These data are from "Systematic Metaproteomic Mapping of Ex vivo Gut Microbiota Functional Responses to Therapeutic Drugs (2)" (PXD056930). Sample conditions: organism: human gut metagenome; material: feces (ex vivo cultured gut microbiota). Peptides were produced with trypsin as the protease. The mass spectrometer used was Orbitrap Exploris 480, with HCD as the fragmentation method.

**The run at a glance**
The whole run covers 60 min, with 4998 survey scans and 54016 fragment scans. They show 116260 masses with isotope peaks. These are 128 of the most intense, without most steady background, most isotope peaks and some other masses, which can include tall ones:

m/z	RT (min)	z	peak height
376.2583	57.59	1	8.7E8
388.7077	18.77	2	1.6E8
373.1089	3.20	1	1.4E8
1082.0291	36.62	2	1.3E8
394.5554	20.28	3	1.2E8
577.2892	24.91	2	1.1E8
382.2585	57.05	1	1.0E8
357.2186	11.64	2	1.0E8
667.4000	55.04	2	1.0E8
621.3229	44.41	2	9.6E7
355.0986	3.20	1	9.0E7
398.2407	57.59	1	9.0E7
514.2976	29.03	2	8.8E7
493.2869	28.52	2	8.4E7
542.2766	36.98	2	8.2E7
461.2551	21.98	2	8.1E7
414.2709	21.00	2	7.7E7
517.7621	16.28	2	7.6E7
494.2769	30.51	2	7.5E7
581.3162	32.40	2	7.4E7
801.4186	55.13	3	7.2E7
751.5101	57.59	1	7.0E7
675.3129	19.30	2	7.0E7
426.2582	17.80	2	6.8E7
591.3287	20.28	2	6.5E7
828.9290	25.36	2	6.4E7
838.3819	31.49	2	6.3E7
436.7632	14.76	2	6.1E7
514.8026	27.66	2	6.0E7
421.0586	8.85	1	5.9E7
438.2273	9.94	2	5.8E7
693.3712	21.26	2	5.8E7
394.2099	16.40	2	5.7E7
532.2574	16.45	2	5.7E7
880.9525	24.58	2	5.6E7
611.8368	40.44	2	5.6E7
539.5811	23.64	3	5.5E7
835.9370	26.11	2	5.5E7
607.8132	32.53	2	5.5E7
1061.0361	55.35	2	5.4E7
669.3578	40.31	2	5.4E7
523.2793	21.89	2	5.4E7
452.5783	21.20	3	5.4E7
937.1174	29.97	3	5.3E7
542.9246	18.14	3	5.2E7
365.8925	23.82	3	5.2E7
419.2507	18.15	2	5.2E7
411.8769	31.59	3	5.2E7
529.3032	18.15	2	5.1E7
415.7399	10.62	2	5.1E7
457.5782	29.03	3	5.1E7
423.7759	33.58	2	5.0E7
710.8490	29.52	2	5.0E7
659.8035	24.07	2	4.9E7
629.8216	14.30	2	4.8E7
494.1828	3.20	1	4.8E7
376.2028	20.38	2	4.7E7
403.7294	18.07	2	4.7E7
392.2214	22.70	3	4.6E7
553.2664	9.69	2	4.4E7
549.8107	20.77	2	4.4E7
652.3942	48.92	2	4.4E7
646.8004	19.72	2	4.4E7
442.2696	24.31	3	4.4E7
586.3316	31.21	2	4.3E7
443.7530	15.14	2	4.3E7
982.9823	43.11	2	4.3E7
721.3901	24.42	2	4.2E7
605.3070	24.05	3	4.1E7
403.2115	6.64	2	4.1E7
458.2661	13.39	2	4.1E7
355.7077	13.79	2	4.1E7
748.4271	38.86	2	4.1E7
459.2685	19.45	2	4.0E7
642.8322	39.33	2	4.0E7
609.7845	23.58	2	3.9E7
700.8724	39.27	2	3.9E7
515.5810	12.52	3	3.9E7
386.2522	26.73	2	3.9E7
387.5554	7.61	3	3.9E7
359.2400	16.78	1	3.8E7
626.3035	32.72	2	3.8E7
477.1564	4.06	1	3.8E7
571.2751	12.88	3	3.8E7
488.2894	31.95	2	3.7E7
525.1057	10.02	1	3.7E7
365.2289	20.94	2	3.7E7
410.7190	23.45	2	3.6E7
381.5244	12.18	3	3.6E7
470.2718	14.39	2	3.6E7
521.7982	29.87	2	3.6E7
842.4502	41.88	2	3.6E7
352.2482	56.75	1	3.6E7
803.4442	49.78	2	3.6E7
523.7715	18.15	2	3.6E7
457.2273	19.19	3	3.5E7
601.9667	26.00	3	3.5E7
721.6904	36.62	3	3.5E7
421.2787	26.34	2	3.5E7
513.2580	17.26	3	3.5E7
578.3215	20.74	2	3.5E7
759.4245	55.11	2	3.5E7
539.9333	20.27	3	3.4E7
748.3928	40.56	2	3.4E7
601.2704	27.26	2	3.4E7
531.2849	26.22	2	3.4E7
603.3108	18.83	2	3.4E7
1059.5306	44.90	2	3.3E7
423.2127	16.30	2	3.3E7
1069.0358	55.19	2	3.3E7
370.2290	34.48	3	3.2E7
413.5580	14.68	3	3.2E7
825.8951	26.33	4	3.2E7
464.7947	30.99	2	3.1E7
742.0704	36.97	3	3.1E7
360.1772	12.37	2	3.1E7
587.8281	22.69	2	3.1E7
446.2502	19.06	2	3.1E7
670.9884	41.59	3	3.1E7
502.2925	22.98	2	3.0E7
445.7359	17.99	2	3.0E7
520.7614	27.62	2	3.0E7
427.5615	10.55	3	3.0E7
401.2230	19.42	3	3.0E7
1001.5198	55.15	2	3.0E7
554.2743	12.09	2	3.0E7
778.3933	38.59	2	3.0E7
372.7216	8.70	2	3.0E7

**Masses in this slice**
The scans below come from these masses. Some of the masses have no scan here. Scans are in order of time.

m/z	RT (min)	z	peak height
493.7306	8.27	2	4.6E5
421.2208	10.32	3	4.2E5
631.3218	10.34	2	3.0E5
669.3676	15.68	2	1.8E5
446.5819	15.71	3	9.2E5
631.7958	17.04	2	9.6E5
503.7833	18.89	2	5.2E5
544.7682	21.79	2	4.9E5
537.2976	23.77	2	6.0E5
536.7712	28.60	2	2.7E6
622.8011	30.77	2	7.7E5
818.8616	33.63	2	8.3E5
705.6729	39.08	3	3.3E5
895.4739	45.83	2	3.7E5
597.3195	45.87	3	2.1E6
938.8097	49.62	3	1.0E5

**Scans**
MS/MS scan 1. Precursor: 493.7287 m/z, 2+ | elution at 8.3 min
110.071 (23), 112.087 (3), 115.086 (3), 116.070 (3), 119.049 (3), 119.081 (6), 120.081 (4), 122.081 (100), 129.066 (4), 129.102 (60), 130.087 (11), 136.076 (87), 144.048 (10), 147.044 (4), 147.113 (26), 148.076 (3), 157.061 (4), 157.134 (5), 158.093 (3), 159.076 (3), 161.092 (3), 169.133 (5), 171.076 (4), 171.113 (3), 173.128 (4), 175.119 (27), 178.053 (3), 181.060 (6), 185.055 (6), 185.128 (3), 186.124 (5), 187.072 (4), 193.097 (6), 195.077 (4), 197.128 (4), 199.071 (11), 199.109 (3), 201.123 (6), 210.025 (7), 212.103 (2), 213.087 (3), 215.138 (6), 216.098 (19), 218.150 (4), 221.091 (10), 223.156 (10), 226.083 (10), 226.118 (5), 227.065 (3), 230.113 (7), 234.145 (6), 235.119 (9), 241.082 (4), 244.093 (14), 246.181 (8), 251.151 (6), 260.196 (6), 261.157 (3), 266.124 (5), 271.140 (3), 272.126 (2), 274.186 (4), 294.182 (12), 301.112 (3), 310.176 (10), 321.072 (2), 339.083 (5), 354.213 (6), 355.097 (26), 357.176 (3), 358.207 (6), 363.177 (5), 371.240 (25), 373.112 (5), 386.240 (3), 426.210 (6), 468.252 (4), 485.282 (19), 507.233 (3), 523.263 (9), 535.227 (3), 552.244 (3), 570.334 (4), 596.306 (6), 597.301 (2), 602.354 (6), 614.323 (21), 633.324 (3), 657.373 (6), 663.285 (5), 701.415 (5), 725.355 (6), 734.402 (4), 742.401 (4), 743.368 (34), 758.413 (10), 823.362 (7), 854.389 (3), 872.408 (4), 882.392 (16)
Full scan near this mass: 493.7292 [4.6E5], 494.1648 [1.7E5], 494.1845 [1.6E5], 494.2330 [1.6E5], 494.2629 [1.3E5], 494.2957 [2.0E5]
Peptide call: NEEENPVR (high)
Assigned peaks: 112.09 is imm R-NH3, 158.09 is y1-NH3, 175.12 is y1, 216.10 is a2, 226.08 is b2-H2O, 227.07 is b2-NH3, 244.09 is b2, 274.19 is y2, 354.21 is y3-NH3, 363.18 is y6-H2O²⁺, 371.24 is y3, 468.25 is y4-NH3, 485.28 is y4, 596.31 is y5-H2O, 597.30 is y5-NH3, 614.32 is y5, 725.36 is y6-H2O, 743.37 is y6, 854.39 is y7-H2O, 872.41 is y7

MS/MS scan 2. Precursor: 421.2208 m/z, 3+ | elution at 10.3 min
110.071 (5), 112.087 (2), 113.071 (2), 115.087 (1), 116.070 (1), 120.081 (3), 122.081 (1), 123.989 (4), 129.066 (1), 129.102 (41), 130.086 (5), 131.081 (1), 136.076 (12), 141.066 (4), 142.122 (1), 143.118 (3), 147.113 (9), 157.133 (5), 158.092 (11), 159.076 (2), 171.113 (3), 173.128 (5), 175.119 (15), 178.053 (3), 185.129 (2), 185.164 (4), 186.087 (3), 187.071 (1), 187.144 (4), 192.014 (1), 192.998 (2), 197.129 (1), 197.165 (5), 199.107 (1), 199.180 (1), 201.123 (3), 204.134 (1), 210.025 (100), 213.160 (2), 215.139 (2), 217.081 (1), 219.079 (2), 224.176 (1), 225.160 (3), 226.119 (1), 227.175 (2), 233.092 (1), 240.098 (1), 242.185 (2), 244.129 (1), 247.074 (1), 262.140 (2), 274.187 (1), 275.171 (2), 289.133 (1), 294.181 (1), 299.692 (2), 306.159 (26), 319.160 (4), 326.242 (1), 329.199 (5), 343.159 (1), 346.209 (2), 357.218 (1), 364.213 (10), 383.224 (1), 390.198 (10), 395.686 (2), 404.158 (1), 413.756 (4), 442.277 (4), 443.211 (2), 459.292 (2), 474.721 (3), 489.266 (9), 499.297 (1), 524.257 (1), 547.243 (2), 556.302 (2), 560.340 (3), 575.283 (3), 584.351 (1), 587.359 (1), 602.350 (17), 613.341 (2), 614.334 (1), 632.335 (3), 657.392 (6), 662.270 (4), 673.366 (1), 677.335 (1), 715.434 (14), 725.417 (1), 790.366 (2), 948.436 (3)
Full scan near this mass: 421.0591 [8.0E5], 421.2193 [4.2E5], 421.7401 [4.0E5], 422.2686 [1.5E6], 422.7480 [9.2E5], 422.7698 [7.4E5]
Peptide call: ITVGTKDENER (fairly high)
Assigned peaks: 112.09 is imm R-NH3, 158.09 is y1-NH3, 175.12 is y1, 187.14 is a2, 197.13 is b2-H2O, 215.14 is b2, 395.69 is y6²⁺, 474.72 is y8²⁺, 524.26 is y9²⁺, 547.24 is y4, 662.27 is y5, 790.37 is y6, 948.44 is y8

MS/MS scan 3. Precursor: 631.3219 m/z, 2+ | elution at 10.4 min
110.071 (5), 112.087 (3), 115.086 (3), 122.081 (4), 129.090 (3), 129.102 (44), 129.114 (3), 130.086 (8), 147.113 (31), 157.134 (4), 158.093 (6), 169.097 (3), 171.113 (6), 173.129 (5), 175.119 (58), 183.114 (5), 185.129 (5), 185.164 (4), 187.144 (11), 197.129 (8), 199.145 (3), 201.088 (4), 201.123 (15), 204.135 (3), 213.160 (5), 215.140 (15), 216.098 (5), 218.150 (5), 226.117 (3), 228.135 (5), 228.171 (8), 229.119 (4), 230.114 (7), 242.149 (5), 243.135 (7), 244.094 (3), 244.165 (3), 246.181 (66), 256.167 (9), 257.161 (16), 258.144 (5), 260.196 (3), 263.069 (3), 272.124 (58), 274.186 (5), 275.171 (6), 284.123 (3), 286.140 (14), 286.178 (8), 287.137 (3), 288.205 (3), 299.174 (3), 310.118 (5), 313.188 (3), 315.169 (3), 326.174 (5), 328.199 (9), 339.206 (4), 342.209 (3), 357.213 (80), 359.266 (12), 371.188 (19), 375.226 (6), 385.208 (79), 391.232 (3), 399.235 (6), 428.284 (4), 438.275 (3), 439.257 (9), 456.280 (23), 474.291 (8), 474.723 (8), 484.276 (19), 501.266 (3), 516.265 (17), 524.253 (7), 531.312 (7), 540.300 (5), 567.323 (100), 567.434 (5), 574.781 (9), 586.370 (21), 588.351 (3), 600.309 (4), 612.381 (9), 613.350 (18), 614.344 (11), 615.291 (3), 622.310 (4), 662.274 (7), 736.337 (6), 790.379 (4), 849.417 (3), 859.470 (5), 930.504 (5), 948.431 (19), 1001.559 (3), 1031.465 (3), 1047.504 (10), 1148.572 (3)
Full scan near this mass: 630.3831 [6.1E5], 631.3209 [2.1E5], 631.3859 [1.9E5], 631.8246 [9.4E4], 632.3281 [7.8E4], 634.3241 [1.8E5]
The same neutral mass as scan 2, in a different charge state and at about the same time. Shared peaks include that scan's b2, y1, y5, y6, y8, y8²⁺ and y9²⁺.
Peptide call: ITVGTKDENER (high)
Assigned peaks: 112.09 is imm R-NH3, 129.11 is imm R, 158.09 is y1-NH3, 175.12 is y1, 187.14 is a2, 197.13 is b2-H2O, 215.14 is b2, 287.14 is y2-NH3, 474.72 is y8²⁺, 524.25 is y9²⁺, 574.78 is y10²⁺, 622.31 is precursor-H2O²⁺, 662.27 is y5, 790.38 is y6, 948.43 is y8, 1047.50 is y9, 1148.57 is y10

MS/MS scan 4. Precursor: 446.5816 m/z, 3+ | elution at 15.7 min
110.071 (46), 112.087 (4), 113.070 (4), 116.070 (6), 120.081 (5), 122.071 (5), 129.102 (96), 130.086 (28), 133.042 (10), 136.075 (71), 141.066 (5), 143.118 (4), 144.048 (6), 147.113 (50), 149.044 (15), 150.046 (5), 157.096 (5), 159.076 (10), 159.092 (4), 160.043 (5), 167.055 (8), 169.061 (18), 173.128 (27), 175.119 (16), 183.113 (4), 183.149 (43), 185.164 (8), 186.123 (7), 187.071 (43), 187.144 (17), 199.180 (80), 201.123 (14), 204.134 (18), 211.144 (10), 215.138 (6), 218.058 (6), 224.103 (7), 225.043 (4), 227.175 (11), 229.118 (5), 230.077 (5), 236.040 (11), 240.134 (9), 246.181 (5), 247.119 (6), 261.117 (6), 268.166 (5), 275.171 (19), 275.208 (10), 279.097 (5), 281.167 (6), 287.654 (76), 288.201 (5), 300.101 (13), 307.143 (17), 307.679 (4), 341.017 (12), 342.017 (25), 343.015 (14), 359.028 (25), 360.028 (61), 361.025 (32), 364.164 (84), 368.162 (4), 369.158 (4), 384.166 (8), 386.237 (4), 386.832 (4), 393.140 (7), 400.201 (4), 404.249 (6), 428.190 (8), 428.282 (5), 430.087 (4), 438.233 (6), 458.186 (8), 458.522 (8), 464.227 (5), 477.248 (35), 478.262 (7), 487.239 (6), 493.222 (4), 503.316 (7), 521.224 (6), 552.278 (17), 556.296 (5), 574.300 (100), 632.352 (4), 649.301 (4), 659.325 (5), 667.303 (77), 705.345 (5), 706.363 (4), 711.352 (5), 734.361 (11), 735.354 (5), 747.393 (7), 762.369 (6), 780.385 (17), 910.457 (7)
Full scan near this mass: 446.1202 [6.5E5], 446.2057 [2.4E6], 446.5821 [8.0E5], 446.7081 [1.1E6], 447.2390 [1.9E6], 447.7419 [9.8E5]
Peptide call: KVTVYDEVEKK (fairly high)
Assigned peaks: 129.10 is y1-H2O, 130.09 is y1-NH3, 136.08 is imm Y, 147.11 is y1, 211.14 is b2-NH3, 275.21 is y2, 307.68 is y5-H2O²⁺, 386.24 is y3-H2O, 404.25 is y3, 428.28 is b4, 503.32 is y4, 632.35 is y5, 747.39 is y6, 910.46 is y7
Likely interfering peptide: LIDGGYAGK (2+, m/z 447.24): 204.13 is y2, 227.18 is b2, 275.17 is y3, 438.23 is y4, 552.28 is y6, 667.30 is y7, 780.39 is y8

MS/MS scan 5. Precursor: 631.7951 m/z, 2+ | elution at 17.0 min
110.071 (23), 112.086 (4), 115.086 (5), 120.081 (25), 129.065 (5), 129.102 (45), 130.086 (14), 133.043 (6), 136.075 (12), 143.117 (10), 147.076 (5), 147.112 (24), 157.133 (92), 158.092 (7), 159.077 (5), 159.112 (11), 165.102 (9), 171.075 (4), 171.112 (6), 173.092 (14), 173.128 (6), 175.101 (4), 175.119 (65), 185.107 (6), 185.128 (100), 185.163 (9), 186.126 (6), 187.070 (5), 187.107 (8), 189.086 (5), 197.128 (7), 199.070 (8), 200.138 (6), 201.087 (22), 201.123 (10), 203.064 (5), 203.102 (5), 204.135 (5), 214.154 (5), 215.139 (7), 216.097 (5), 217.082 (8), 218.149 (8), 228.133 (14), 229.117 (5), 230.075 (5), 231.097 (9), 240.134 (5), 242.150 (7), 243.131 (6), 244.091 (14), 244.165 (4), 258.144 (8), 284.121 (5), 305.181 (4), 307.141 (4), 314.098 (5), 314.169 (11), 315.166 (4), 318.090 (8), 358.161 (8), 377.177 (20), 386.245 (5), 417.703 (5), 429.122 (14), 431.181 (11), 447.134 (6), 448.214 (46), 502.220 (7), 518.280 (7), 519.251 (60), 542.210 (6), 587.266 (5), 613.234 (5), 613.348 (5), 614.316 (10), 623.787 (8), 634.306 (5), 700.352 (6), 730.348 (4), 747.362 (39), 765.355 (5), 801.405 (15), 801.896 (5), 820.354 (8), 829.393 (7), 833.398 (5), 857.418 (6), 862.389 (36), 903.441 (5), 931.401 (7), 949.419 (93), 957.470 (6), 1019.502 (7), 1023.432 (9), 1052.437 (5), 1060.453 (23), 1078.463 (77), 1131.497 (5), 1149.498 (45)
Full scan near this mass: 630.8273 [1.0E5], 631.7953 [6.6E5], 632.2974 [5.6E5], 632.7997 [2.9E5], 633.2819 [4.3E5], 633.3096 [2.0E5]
Peptide call: LAESDDLAASDR (high)
Assigned peaks: 112.09 is imm R-NH3, 157.13 is a2, 158.09 is y1-NH3, 159.08 is AS internal, 173.09 is AE-CO internal, 175.12 is y1, 185.13 is b2, 189.09 is ES-CO internal, 199.07 is ES-H2O internal, 201.09 is AE internal, 201.12 is DL-CO internal, 203.06 is SD internal, 217.08 is ES internal, 229.12 is DL internal, 314.17 is b3, 318.09 is SDD internal, 377.18 is y3, 447.13 is ESDD internal, 448.21 is y4, 502.22 is y5-NH3, 519.25 is y5, 747.36 is y7, 862.39 is y8, 931.40 is y9-H2O, 949.42 is y9, 1060.45 is y10-H2O, 1078.46 is y10, 1131.50 is y11-H2O, 1149.50 is y11

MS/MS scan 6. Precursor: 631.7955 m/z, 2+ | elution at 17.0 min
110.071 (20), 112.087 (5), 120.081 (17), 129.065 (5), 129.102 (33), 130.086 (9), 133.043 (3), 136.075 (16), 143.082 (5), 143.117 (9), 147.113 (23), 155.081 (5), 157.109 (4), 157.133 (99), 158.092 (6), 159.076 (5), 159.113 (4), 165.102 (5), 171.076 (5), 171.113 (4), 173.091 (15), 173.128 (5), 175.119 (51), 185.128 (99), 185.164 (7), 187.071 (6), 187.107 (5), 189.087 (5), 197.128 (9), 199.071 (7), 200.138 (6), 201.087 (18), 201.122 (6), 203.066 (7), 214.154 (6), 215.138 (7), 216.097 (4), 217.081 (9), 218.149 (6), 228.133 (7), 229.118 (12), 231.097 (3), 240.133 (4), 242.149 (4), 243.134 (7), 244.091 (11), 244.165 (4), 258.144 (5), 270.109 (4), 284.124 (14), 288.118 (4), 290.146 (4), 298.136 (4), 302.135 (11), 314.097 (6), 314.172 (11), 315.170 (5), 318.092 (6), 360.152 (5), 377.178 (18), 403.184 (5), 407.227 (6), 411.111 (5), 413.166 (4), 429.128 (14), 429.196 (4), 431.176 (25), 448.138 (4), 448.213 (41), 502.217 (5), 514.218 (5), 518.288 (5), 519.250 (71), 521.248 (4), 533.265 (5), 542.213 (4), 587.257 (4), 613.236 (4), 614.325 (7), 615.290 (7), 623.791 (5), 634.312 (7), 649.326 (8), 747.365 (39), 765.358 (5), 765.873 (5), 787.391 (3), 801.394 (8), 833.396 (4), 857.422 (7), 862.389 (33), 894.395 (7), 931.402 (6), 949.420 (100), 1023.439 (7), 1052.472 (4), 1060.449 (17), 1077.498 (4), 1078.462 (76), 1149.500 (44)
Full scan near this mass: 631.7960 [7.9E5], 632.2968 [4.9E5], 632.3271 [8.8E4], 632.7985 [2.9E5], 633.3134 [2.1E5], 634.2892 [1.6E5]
Same precursor as scan 5 and at about the same time. Recurring here: scan 5's y3, y4, y5, y7, y8, y9, y10 and y11.
Peptide call: LAESDDLAASDR (high)
Assigned peaks: 112.09 is imm R-NH3, 143.08 is AA internal, 157.11 is y1-H2O, 157.13 is a2, 158.09 is y1-NH3, 159.08 is AS internal, 173.09 is AE-CO internal, 175.12 is y1, 185.13 is b2, 189.09 is ES-CO internal, 199.07 is ES-H2O internal, 201.09 is AE internal, 201.12 is DL-CO internal, 203.07 is SD internal, 217.08 is ES internal, 229.12 is DL internal, 270.11 is AES-H2O internal, 288.12 is AES internal, 290.15 is y2, 314.17 is b3, 318.09 is SDD internal, 360.15 is y3-NH3, 377.18 is y3, 431.18 is SDDL internal, 448.21 is y4, 519.25 is y5, 614.33 is y6-H2O, 747.37 is y7, 862.39 is y8, 931.40 is y9-H2O, 949.42 is y9, 1060.45 is y10-H2O, 1078.46 is y10, 1149.50 is y11

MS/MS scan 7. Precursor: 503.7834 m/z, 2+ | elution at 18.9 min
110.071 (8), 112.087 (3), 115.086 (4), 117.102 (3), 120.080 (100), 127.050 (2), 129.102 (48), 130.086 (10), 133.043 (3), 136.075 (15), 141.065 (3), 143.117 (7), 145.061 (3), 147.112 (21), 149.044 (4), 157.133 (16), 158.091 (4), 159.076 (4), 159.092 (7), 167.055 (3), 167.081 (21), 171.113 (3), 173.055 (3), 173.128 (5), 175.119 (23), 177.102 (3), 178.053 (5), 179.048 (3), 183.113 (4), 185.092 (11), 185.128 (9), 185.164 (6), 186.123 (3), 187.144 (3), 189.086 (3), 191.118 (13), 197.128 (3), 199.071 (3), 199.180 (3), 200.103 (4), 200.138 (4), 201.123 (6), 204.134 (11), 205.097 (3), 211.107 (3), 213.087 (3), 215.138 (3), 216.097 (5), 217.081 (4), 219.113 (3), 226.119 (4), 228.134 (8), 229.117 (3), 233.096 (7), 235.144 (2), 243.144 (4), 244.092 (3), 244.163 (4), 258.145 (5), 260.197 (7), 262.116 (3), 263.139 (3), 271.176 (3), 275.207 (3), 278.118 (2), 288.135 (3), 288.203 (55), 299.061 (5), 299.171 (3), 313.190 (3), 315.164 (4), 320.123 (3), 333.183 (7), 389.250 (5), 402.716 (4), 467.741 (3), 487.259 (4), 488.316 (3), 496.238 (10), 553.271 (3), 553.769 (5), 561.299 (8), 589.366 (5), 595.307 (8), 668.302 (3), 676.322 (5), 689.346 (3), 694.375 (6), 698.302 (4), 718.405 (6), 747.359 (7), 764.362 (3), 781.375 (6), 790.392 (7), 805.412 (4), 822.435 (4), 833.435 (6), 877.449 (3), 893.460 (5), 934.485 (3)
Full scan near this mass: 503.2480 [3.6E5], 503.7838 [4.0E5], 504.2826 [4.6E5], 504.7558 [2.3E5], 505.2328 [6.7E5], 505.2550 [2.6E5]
Peptide call: LAQVVYEGK (high)
Assigned peaks: 129.10 is y1-H2O, 130.09 is y1-NH3, 136.08 is imm Y, 147.11 is y1, 157.13 is a2, 185.13 is b2, 186.12 is y2-H2O, 204.13 is y2, 313.19 is b3, 315.16 is y3-H2O, 402.72 is y7-H2O²⁺, 496.24 is y4, 595.31 is y5, 694.38 is y6, 805.41 is y7-NH3, 822.44 is y7

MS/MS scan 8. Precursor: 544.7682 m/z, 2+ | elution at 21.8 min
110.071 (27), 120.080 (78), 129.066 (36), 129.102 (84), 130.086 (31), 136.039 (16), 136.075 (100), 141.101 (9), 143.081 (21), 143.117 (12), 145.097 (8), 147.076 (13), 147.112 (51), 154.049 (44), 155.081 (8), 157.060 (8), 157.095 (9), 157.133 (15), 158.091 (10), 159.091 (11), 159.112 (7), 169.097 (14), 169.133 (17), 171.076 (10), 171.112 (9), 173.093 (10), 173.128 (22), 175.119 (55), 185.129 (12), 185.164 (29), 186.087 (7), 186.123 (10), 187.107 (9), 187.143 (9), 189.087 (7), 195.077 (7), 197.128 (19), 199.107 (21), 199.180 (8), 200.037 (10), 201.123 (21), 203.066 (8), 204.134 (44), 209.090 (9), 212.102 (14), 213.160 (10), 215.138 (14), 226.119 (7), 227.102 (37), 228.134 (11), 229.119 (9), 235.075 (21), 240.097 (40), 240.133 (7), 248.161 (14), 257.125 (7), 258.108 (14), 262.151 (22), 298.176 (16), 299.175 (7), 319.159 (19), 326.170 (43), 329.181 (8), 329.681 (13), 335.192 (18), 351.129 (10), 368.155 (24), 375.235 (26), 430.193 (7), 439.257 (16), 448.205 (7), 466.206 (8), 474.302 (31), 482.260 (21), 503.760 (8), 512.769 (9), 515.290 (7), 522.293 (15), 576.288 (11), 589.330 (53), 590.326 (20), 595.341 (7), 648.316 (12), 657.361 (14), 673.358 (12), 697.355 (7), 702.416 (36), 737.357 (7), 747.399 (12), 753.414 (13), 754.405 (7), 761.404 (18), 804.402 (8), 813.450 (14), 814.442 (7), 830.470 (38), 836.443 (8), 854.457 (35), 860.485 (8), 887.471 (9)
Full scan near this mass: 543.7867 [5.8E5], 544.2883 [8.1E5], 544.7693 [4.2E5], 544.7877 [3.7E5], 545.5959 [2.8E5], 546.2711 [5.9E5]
Peptide call: SM[+15.9949]TGTIFSTK (high)
Assigned peaks: 120.08 is imm F, 129.10 is y1-H2O, 130.09 is y1-NH3, 147.11 is y1, 171.08 is b2-CH4SO, 235.08 is b2, 248.16 is y2, 298.18 is y5²⁺, 335.19 is y3, 430.19 is b5-CH4SO, 482.26 is y4, 512.77 is precursor-CH4SO²⁺, 595.34 is y5, 753.41 is y7, 836.44 is y8-H2O, 854.46 is y8

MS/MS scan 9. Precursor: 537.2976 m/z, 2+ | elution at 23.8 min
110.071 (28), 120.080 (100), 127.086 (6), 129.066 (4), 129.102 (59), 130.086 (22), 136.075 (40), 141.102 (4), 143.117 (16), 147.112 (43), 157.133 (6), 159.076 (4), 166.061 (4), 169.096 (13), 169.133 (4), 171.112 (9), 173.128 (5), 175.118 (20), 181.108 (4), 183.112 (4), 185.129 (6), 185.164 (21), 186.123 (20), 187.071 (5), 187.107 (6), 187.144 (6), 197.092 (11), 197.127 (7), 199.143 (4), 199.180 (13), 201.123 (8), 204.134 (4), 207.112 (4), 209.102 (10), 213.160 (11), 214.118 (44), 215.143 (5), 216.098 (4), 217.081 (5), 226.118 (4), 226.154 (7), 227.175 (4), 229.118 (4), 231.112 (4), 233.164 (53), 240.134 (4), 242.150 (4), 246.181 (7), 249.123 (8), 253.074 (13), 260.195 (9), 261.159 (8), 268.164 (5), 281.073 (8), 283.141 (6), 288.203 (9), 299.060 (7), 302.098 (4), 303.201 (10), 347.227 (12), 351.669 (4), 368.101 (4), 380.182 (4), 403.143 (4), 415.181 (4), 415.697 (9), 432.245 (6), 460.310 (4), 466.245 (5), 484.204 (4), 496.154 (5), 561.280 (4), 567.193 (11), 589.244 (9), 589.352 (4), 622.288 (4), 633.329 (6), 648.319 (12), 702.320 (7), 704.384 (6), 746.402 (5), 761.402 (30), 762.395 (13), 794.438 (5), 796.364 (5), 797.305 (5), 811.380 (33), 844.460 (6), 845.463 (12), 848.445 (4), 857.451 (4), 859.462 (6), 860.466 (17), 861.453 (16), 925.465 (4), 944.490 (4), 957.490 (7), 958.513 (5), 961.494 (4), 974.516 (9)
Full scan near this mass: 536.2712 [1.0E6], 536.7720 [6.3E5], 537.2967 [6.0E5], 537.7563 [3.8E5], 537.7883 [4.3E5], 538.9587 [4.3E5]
Peptide call: VNVGDEITVK (high)
Assigned peaks: 129.10 is y1-H2O, 130.09 is y1-NH3, 147.11 is y1, 186.12 is a2, 197.09 is b2-NH3, 214.12 is b2, 246.18 is y2, 302.10 is GDE internal, 347.23 is y3, 415.18 is GDEI internal, 460.31 is y4, 589.35 is y5, 704.38 is y6, 761.40 is y7, 811.38 is b8-NH3, 860.47 is y8, 957.49 is y9-NH3, 974.52 is y9

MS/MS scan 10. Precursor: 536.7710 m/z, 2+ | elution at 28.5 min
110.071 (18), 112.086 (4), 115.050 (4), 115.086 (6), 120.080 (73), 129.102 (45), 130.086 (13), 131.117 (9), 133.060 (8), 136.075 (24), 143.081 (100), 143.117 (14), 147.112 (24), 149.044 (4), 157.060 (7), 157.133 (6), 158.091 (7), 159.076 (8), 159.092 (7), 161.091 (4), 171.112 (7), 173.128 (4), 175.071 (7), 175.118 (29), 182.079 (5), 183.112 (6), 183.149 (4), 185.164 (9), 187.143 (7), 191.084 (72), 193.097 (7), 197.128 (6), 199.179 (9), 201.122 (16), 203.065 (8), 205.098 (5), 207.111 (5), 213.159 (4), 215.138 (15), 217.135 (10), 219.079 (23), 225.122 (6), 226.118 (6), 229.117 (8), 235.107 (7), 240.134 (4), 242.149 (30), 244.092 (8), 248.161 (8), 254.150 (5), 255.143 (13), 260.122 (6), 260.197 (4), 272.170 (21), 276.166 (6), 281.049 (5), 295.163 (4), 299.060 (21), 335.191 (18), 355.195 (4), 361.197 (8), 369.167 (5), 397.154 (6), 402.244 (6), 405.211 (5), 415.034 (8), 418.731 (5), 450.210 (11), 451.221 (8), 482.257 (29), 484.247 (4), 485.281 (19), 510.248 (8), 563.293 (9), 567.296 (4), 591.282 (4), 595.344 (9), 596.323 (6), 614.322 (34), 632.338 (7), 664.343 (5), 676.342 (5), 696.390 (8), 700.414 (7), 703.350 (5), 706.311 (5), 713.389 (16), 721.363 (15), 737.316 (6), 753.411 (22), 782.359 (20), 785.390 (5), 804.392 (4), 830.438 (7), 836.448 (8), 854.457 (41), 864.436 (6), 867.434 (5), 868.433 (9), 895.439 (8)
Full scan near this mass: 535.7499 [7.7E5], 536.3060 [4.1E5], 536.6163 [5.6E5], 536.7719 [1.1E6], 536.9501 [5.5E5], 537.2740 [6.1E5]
Against scan 8, this peptide measures about 15.99 Da lighter. Shared peaks include scan 8's y1, y2, y3, y4, y5, y7 and y8. Shifted by that mass: scan 8's b2 to 219.08.
Peptide call: SMTGTIFSTK (high)
Assigned peaks: 120.08 is imm F, 129.10 is y1-H2O, 130.09 is y1-NH3, 147.11 is y1, 191.08 is a2, 219.08 is b2, 248.16 is y2, 260.12 is TGT internal, 335.19 is y3, 418.73 is y8-H2O²⁺, 482.26 is y4, 484.25 is y9-H2O²⁺, 591.28 is b6, 595.34 is y5, 696.39 is y6, 753.41 is y7, 836.45 is y8-H2O, 854.46 is y8

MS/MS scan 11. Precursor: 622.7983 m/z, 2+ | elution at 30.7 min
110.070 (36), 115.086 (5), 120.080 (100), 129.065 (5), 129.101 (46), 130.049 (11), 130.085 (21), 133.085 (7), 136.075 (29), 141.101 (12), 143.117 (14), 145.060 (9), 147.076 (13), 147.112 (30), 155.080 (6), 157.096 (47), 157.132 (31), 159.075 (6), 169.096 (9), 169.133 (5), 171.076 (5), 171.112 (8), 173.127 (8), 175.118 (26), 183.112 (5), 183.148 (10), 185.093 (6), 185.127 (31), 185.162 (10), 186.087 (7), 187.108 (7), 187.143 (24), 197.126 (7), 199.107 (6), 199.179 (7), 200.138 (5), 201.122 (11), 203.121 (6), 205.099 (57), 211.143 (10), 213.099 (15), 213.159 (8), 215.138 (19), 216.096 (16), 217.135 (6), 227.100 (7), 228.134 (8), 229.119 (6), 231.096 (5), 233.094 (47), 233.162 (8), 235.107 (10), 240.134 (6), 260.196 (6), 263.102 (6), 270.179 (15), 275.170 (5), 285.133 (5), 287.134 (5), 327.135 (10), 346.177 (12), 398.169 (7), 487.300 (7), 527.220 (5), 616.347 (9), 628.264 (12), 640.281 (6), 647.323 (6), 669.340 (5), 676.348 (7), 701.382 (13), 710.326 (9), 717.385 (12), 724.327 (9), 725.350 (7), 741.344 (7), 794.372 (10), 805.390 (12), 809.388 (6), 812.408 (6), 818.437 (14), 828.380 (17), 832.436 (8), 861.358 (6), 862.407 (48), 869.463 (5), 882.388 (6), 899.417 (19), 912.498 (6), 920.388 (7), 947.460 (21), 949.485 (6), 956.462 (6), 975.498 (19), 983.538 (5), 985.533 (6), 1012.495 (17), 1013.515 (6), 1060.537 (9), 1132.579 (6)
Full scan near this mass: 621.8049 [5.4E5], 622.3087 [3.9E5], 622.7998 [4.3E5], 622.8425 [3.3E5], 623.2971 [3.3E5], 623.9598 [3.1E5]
Peptide call: TMLASLTEANHG (high)
Assigned peaks: 110.07 is imm H, 205.10 is a2, 213.10 is y2, 233.09 is b2, 327.14 is y3, 346.18 is b3, 398.17 is y4, 527.22 is y5, 628.26 is y6, 724.33 is y7-NH3, 741.34 is y7, 828.38 is y8, 882.39 is y9-NH3, 899.42 is y9, 1012.50 is y10

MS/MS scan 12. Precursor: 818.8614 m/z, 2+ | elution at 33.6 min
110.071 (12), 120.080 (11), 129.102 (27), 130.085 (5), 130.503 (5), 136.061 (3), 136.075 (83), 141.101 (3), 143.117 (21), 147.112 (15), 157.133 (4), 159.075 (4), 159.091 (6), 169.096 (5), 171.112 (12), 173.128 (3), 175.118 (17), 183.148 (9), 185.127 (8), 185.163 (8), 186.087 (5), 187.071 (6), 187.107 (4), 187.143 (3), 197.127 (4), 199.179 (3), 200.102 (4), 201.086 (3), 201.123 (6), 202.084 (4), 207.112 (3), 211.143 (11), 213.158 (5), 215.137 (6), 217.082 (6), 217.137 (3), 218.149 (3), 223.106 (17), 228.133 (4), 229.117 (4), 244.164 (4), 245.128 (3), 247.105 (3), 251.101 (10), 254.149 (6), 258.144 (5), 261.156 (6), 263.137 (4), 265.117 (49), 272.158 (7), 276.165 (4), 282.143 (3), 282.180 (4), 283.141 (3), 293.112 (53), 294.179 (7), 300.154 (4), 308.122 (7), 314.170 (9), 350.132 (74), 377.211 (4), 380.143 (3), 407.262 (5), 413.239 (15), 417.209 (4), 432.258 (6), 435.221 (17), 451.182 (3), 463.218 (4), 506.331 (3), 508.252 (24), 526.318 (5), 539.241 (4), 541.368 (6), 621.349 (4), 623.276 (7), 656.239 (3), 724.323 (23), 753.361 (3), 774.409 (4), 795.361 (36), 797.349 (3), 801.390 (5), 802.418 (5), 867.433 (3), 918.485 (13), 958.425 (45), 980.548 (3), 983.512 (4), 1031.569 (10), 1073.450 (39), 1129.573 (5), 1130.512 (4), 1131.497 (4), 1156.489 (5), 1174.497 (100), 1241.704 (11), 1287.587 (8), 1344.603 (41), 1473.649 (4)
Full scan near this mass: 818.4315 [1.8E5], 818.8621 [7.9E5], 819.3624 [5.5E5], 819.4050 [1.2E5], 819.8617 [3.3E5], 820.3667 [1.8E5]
Peptide call: YEGITDYATDMTTR (high)
Assigned peaks: 136.08 is imm Y, 143.12 is GI-CO internal, 159.08 is EG-CO internal, 171.11 is GI internal, 175.12 is y1, 187.07 is EG internal, 187.14 is IT-CO internal, 197.13 is IT-H2O internal, 215.14 is IT internal, 217.08 is TD internal, 254.15 is GIT-H2O internal, 265.12 is a2, 272.16 is GIT internal, 276.17 is y2, 282.14 is EGI-H2O internal, 293.11 is b2, 300.15 is EGI internal, 350.13 is b3, 377.21 is y3, 380.14 is TDY internal, 435.22 is a4, 451.18 is TDYA internal, 463.22 is b4, 508.25 is y4, 623.28 is y5, 724.32 is y6, 795.36 is y7, 958.43 is y8, 1073.45 is y9, 1156.49 is y10-H2O, 1174.50 is y10, 1287.59 is y11, 1344.60 is y12, 1473.65 is y13

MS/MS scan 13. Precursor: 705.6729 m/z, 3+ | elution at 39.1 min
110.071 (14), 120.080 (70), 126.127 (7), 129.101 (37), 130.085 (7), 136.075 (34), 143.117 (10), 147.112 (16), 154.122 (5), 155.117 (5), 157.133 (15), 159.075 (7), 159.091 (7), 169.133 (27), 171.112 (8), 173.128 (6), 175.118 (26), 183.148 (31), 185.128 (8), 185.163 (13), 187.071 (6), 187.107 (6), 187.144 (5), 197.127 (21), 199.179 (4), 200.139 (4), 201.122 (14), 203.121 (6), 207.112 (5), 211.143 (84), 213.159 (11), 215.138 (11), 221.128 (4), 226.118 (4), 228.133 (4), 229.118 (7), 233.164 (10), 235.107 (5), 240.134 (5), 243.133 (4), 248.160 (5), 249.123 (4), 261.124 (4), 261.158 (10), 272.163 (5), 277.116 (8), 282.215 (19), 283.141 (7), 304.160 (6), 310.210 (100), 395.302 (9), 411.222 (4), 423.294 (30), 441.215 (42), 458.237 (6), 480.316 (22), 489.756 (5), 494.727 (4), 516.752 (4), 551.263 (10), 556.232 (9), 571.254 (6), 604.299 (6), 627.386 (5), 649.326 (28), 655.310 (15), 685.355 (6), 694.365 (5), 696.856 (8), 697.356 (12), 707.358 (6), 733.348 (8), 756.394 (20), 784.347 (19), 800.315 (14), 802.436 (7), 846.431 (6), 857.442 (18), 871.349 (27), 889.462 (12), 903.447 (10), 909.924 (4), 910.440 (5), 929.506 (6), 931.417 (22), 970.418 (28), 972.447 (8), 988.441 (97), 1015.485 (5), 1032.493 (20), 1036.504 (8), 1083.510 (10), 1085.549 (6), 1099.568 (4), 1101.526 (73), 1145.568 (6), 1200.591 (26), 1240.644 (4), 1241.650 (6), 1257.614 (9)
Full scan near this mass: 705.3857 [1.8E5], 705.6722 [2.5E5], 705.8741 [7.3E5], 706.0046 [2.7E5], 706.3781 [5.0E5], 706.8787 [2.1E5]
Peptide call: DAIKQEAFEIVANDC[+57.0215]YTK (high)
Assigned peaks: 120.08 is imm F, 129.10 is y1-H2O, 130.09 is y1-NH3, 136.08 is imm Y, 147.11 is y1, 159.08 is a2, 187.07 is b2, 248.16 is y2, 272.16 is a3, 411.22 is y3, 516.75 is b9²⁺, 571.25 is y4, 685.36 is b6, 756.39 is b7, 800.32 is y6, 871.35 is y7, 903.45 is b8, 970.42 is y8, 1015.49 is b9-NH3, 1032.49 is b9, 1083.51 is y9, 1145.57 is b10

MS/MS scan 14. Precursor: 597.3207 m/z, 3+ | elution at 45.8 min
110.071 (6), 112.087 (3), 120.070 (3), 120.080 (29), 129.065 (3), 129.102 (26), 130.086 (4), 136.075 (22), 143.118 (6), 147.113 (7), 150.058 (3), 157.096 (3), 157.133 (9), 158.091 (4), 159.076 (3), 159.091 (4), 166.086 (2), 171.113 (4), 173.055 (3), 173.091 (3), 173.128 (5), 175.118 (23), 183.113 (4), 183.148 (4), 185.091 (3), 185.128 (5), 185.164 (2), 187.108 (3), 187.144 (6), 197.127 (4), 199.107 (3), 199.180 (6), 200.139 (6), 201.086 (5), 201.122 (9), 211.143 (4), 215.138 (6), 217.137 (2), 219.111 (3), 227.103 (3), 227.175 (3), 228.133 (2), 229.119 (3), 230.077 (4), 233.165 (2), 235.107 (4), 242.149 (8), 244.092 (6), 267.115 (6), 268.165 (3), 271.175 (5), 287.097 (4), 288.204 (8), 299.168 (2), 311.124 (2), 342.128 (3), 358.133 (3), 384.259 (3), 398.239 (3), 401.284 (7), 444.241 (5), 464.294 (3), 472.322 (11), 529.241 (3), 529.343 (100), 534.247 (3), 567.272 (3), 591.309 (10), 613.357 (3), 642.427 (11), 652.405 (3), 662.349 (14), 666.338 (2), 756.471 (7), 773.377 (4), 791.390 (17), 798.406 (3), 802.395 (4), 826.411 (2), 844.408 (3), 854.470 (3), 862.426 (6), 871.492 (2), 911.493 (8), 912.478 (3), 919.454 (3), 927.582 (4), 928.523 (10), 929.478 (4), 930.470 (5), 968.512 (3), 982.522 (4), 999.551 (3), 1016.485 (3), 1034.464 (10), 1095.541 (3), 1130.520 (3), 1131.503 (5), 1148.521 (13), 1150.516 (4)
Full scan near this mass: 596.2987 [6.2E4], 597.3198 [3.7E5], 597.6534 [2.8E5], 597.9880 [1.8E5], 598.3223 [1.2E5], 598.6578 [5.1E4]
Peptide call: KSLDFAEAGDNIGALLR (high)
Assigned peaks: 112.09 is imm R-NH3, 120.08 is imm F, 129.07 is AG internal, 143.12 is IG-CO internal, 157.13 is AL-CO internal, 158.09 is y1-NH3, 171.11 is IG internal, 173.06 is GD internal, 173.09 is AE-CO internal, 173.13 is SL-CO internal, 175.12 is y1, 183.11 is SL-H2O internal, 185.13 is AL internal, 199.11 is b2-NH3, 199.18 is LL-CO internal, 200.14 is NI-CO internal, 201.09 is AE internal, 201.12 is SL internal, 219.11 is FA internal, 227.18 is LL internal, 228.13 is NI internal, 229.12 is LD internal, 230.08 is DN internal, 242.15 is IGA internal, 244.09 is AGD internal, 271.18 is y2-NH3, 287.10 is GDN internal, 288.20 is y2, 358.13 is AGDN internal, 384.26 is y3-NH3, 401.28 is y3, 444.24 is b4, 472.32 is y4, 529.34 is y5, 591.31 is b5, 642.43 is y6, 662.35 is b6, 756.47 is y7, 773.38 is b7-H2O, 791.39 is b7, 844.41 is b8-H2O, 854.47 is y8-NH3, 862.43 is b8, 871.49 is y8, 911.49 is y9-NH3, 919.45 is b9, 928.52 is y9, 982.52 is y10-NH3, 999.55 is y10, 1016.49 is b10-H2O, 1034.46 is b10, 1130.52 is b11-H2O, 1131.50 is b11-NH3, 1148.52 is b11

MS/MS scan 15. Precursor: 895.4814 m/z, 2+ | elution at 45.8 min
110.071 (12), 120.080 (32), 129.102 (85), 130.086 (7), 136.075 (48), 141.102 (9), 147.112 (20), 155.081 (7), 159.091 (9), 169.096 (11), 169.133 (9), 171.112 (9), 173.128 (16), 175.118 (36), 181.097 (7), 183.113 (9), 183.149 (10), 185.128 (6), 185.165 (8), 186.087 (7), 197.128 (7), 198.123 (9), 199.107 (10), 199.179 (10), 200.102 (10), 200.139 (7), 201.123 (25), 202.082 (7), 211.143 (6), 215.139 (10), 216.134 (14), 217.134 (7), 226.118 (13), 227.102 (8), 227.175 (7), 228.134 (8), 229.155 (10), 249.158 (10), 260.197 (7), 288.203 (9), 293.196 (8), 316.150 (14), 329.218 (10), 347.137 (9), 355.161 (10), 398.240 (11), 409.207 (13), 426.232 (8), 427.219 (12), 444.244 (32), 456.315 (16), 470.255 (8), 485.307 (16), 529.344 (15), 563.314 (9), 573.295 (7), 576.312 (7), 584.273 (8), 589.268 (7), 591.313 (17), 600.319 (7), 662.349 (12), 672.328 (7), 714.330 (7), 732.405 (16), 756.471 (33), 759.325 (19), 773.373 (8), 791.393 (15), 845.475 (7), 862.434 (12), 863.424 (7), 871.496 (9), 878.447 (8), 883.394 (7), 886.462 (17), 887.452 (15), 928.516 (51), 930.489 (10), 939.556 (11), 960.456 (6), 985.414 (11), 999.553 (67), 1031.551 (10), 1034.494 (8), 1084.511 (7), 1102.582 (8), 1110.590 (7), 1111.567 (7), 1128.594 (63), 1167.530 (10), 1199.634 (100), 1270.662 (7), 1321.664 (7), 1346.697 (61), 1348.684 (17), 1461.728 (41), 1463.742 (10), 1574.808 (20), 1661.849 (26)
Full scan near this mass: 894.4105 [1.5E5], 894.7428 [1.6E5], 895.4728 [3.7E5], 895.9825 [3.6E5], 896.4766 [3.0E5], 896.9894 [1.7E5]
Same neutral mass as scan 14, in a different charge state and at about the same time. Recurring here: that scan's b8, y1, y2, y5, y7, y8, y9 and y10.
Peptide call: KSLDFAEAGDNIGALLR (fairly high)
Assigned peaks: 120.08 is imm F, 171.11 is IG internal, 173.13 is SL-CO internal, 175.12 is y1, 183.11 is SL-H2O internal, 185.13 is AL internal, 198.12 is b2-H2O, 199.11 is b2-NH3, 199.18 is LL-CO internal, 200.14 is NI-CO internal, 201.12 is SL internal, 216.13 is b2, 227.18 is LL internal, 228.13 is NI internal, 288.20 is y2, 316.15 is SLD internal, 329.22 is b3, 426.23 is b4-H2O, 427.22 is b4-NH3, 444.24 is b4, 529.34 is y5, 563.31 is a5, 573.30 is b5-H2O, 591.31 is b5, 600.32 is y12²⁺, 662.35 is b6, 756.47 is y7, 773.37 is b7-H2O, 791.39 is b7, 862.43 is b8, 871.50 is y8, 886.46 is precursor-H2O²⁺, 928.52 is y9, 999.55 is y10, 1110.59 is y11-H2O, 1111.57 is y11-NH3, 1128.59 is y11, 1199.63 is y12, 1346.70 is y13, 1461.73 is y14, 1574.81 is y15, 1661.85 is y16

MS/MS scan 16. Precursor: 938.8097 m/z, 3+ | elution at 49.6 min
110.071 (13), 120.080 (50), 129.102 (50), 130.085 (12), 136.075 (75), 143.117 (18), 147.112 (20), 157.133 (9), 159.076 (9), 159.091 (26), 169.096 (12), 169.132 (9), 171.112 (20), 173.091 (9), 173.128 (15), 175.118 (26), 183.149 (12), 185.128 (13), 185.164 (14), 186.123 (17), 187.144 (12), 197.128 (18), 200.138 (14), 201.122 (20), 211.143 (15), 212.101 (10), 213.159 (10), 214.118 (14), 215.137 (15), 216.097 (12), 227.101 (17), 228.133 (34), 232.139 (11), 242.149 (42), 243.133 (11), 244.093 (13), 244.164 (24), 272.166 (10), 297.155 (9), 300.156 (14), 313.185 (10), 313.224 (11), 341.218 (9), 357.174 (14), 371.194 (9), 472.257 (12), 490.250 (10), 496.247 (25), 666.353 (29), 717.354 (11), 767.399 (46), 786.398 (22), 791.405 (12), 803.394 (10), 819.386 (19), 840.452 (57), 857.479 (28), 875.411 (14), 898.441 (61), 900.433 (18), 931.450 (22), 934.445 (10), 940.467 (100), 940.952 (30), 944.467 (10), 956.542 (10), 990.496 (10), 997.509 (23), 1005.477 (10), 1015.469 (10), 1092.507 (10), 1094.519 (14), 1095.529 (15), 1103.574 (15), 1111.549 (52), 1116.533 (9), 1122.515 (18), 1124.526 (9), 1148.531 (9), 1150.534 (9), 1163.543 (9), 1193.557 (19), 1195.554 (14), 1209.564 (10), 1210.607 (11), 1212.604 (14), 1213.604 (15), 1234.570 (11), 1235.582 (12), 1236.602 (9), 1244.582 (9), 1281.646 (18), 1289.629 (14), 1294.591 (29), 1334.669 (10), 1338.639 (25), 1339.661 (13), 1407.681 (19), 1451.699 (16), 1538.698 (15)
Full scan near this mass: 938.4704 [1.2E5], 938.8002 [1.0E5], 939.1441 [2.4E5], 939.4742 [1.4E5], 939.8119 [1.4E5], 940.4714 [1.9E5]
Peptide call: AGLEGYEVGKETELGAVNVMTGIYTGR (fairly high)
Assigned peaks: 136.08 is imm Y, 175.12 is y1, 228.13 is GAV internal, 232.14 is y2, 242.15 is b3, 300.16 is GLE internal, 313.19 is VNV internal, 341.22 is LGAV internal, 357.17 is GLEG internal, 371.19 is b4, 490.25 is y9-H2O²⁺, 496.25 is y4, 666.35 is y6, 767.40 is y7, 819.39 is b8, 898.44 is y8, 900.43 is b18-H2O²⁺, 997.51 is y9, 1094.52 is y10-NH3, 1095.53 is y10-NH3 13C, 1111.55 is y10, 1210.61 is y11, 1213.60 is y23-H2O²⁺, 1281.65 is y12, 1334.67 is y25-H2O²⁺

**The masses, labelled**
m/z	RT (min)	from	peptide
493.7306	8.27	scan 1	NEEENPVR
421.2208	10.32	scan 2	ITVGTKDENER
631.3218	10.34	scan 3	ITVGTKDENER
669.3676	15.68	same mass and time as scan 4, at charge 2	KVTVYDEVEKK
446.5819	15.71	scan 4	KVTVYDEVEKK
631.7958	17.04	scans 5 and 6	LAESDDLAASDR
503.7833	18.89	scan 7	LAQVVYEGK
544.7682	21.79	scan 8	SM[+15.9949]TGTIFSTK
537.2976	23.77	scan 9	VNVGDEITVK
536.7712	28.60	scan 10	SMTGTIFSTK
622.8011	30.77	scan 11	TMLASLTEANHG
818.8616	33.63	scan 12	YEGITDYATDMTTR
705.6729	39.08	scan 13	DAIKQEAFEIVANDC[+57.0215]YTK
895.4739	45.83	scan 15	KSLDFAEAGDNIGALLR
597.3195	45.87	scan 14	KSLDFAEAGDNIGALLR
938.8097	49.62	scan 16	AGLEGYEVGKETELGAVNVMTGIYTGR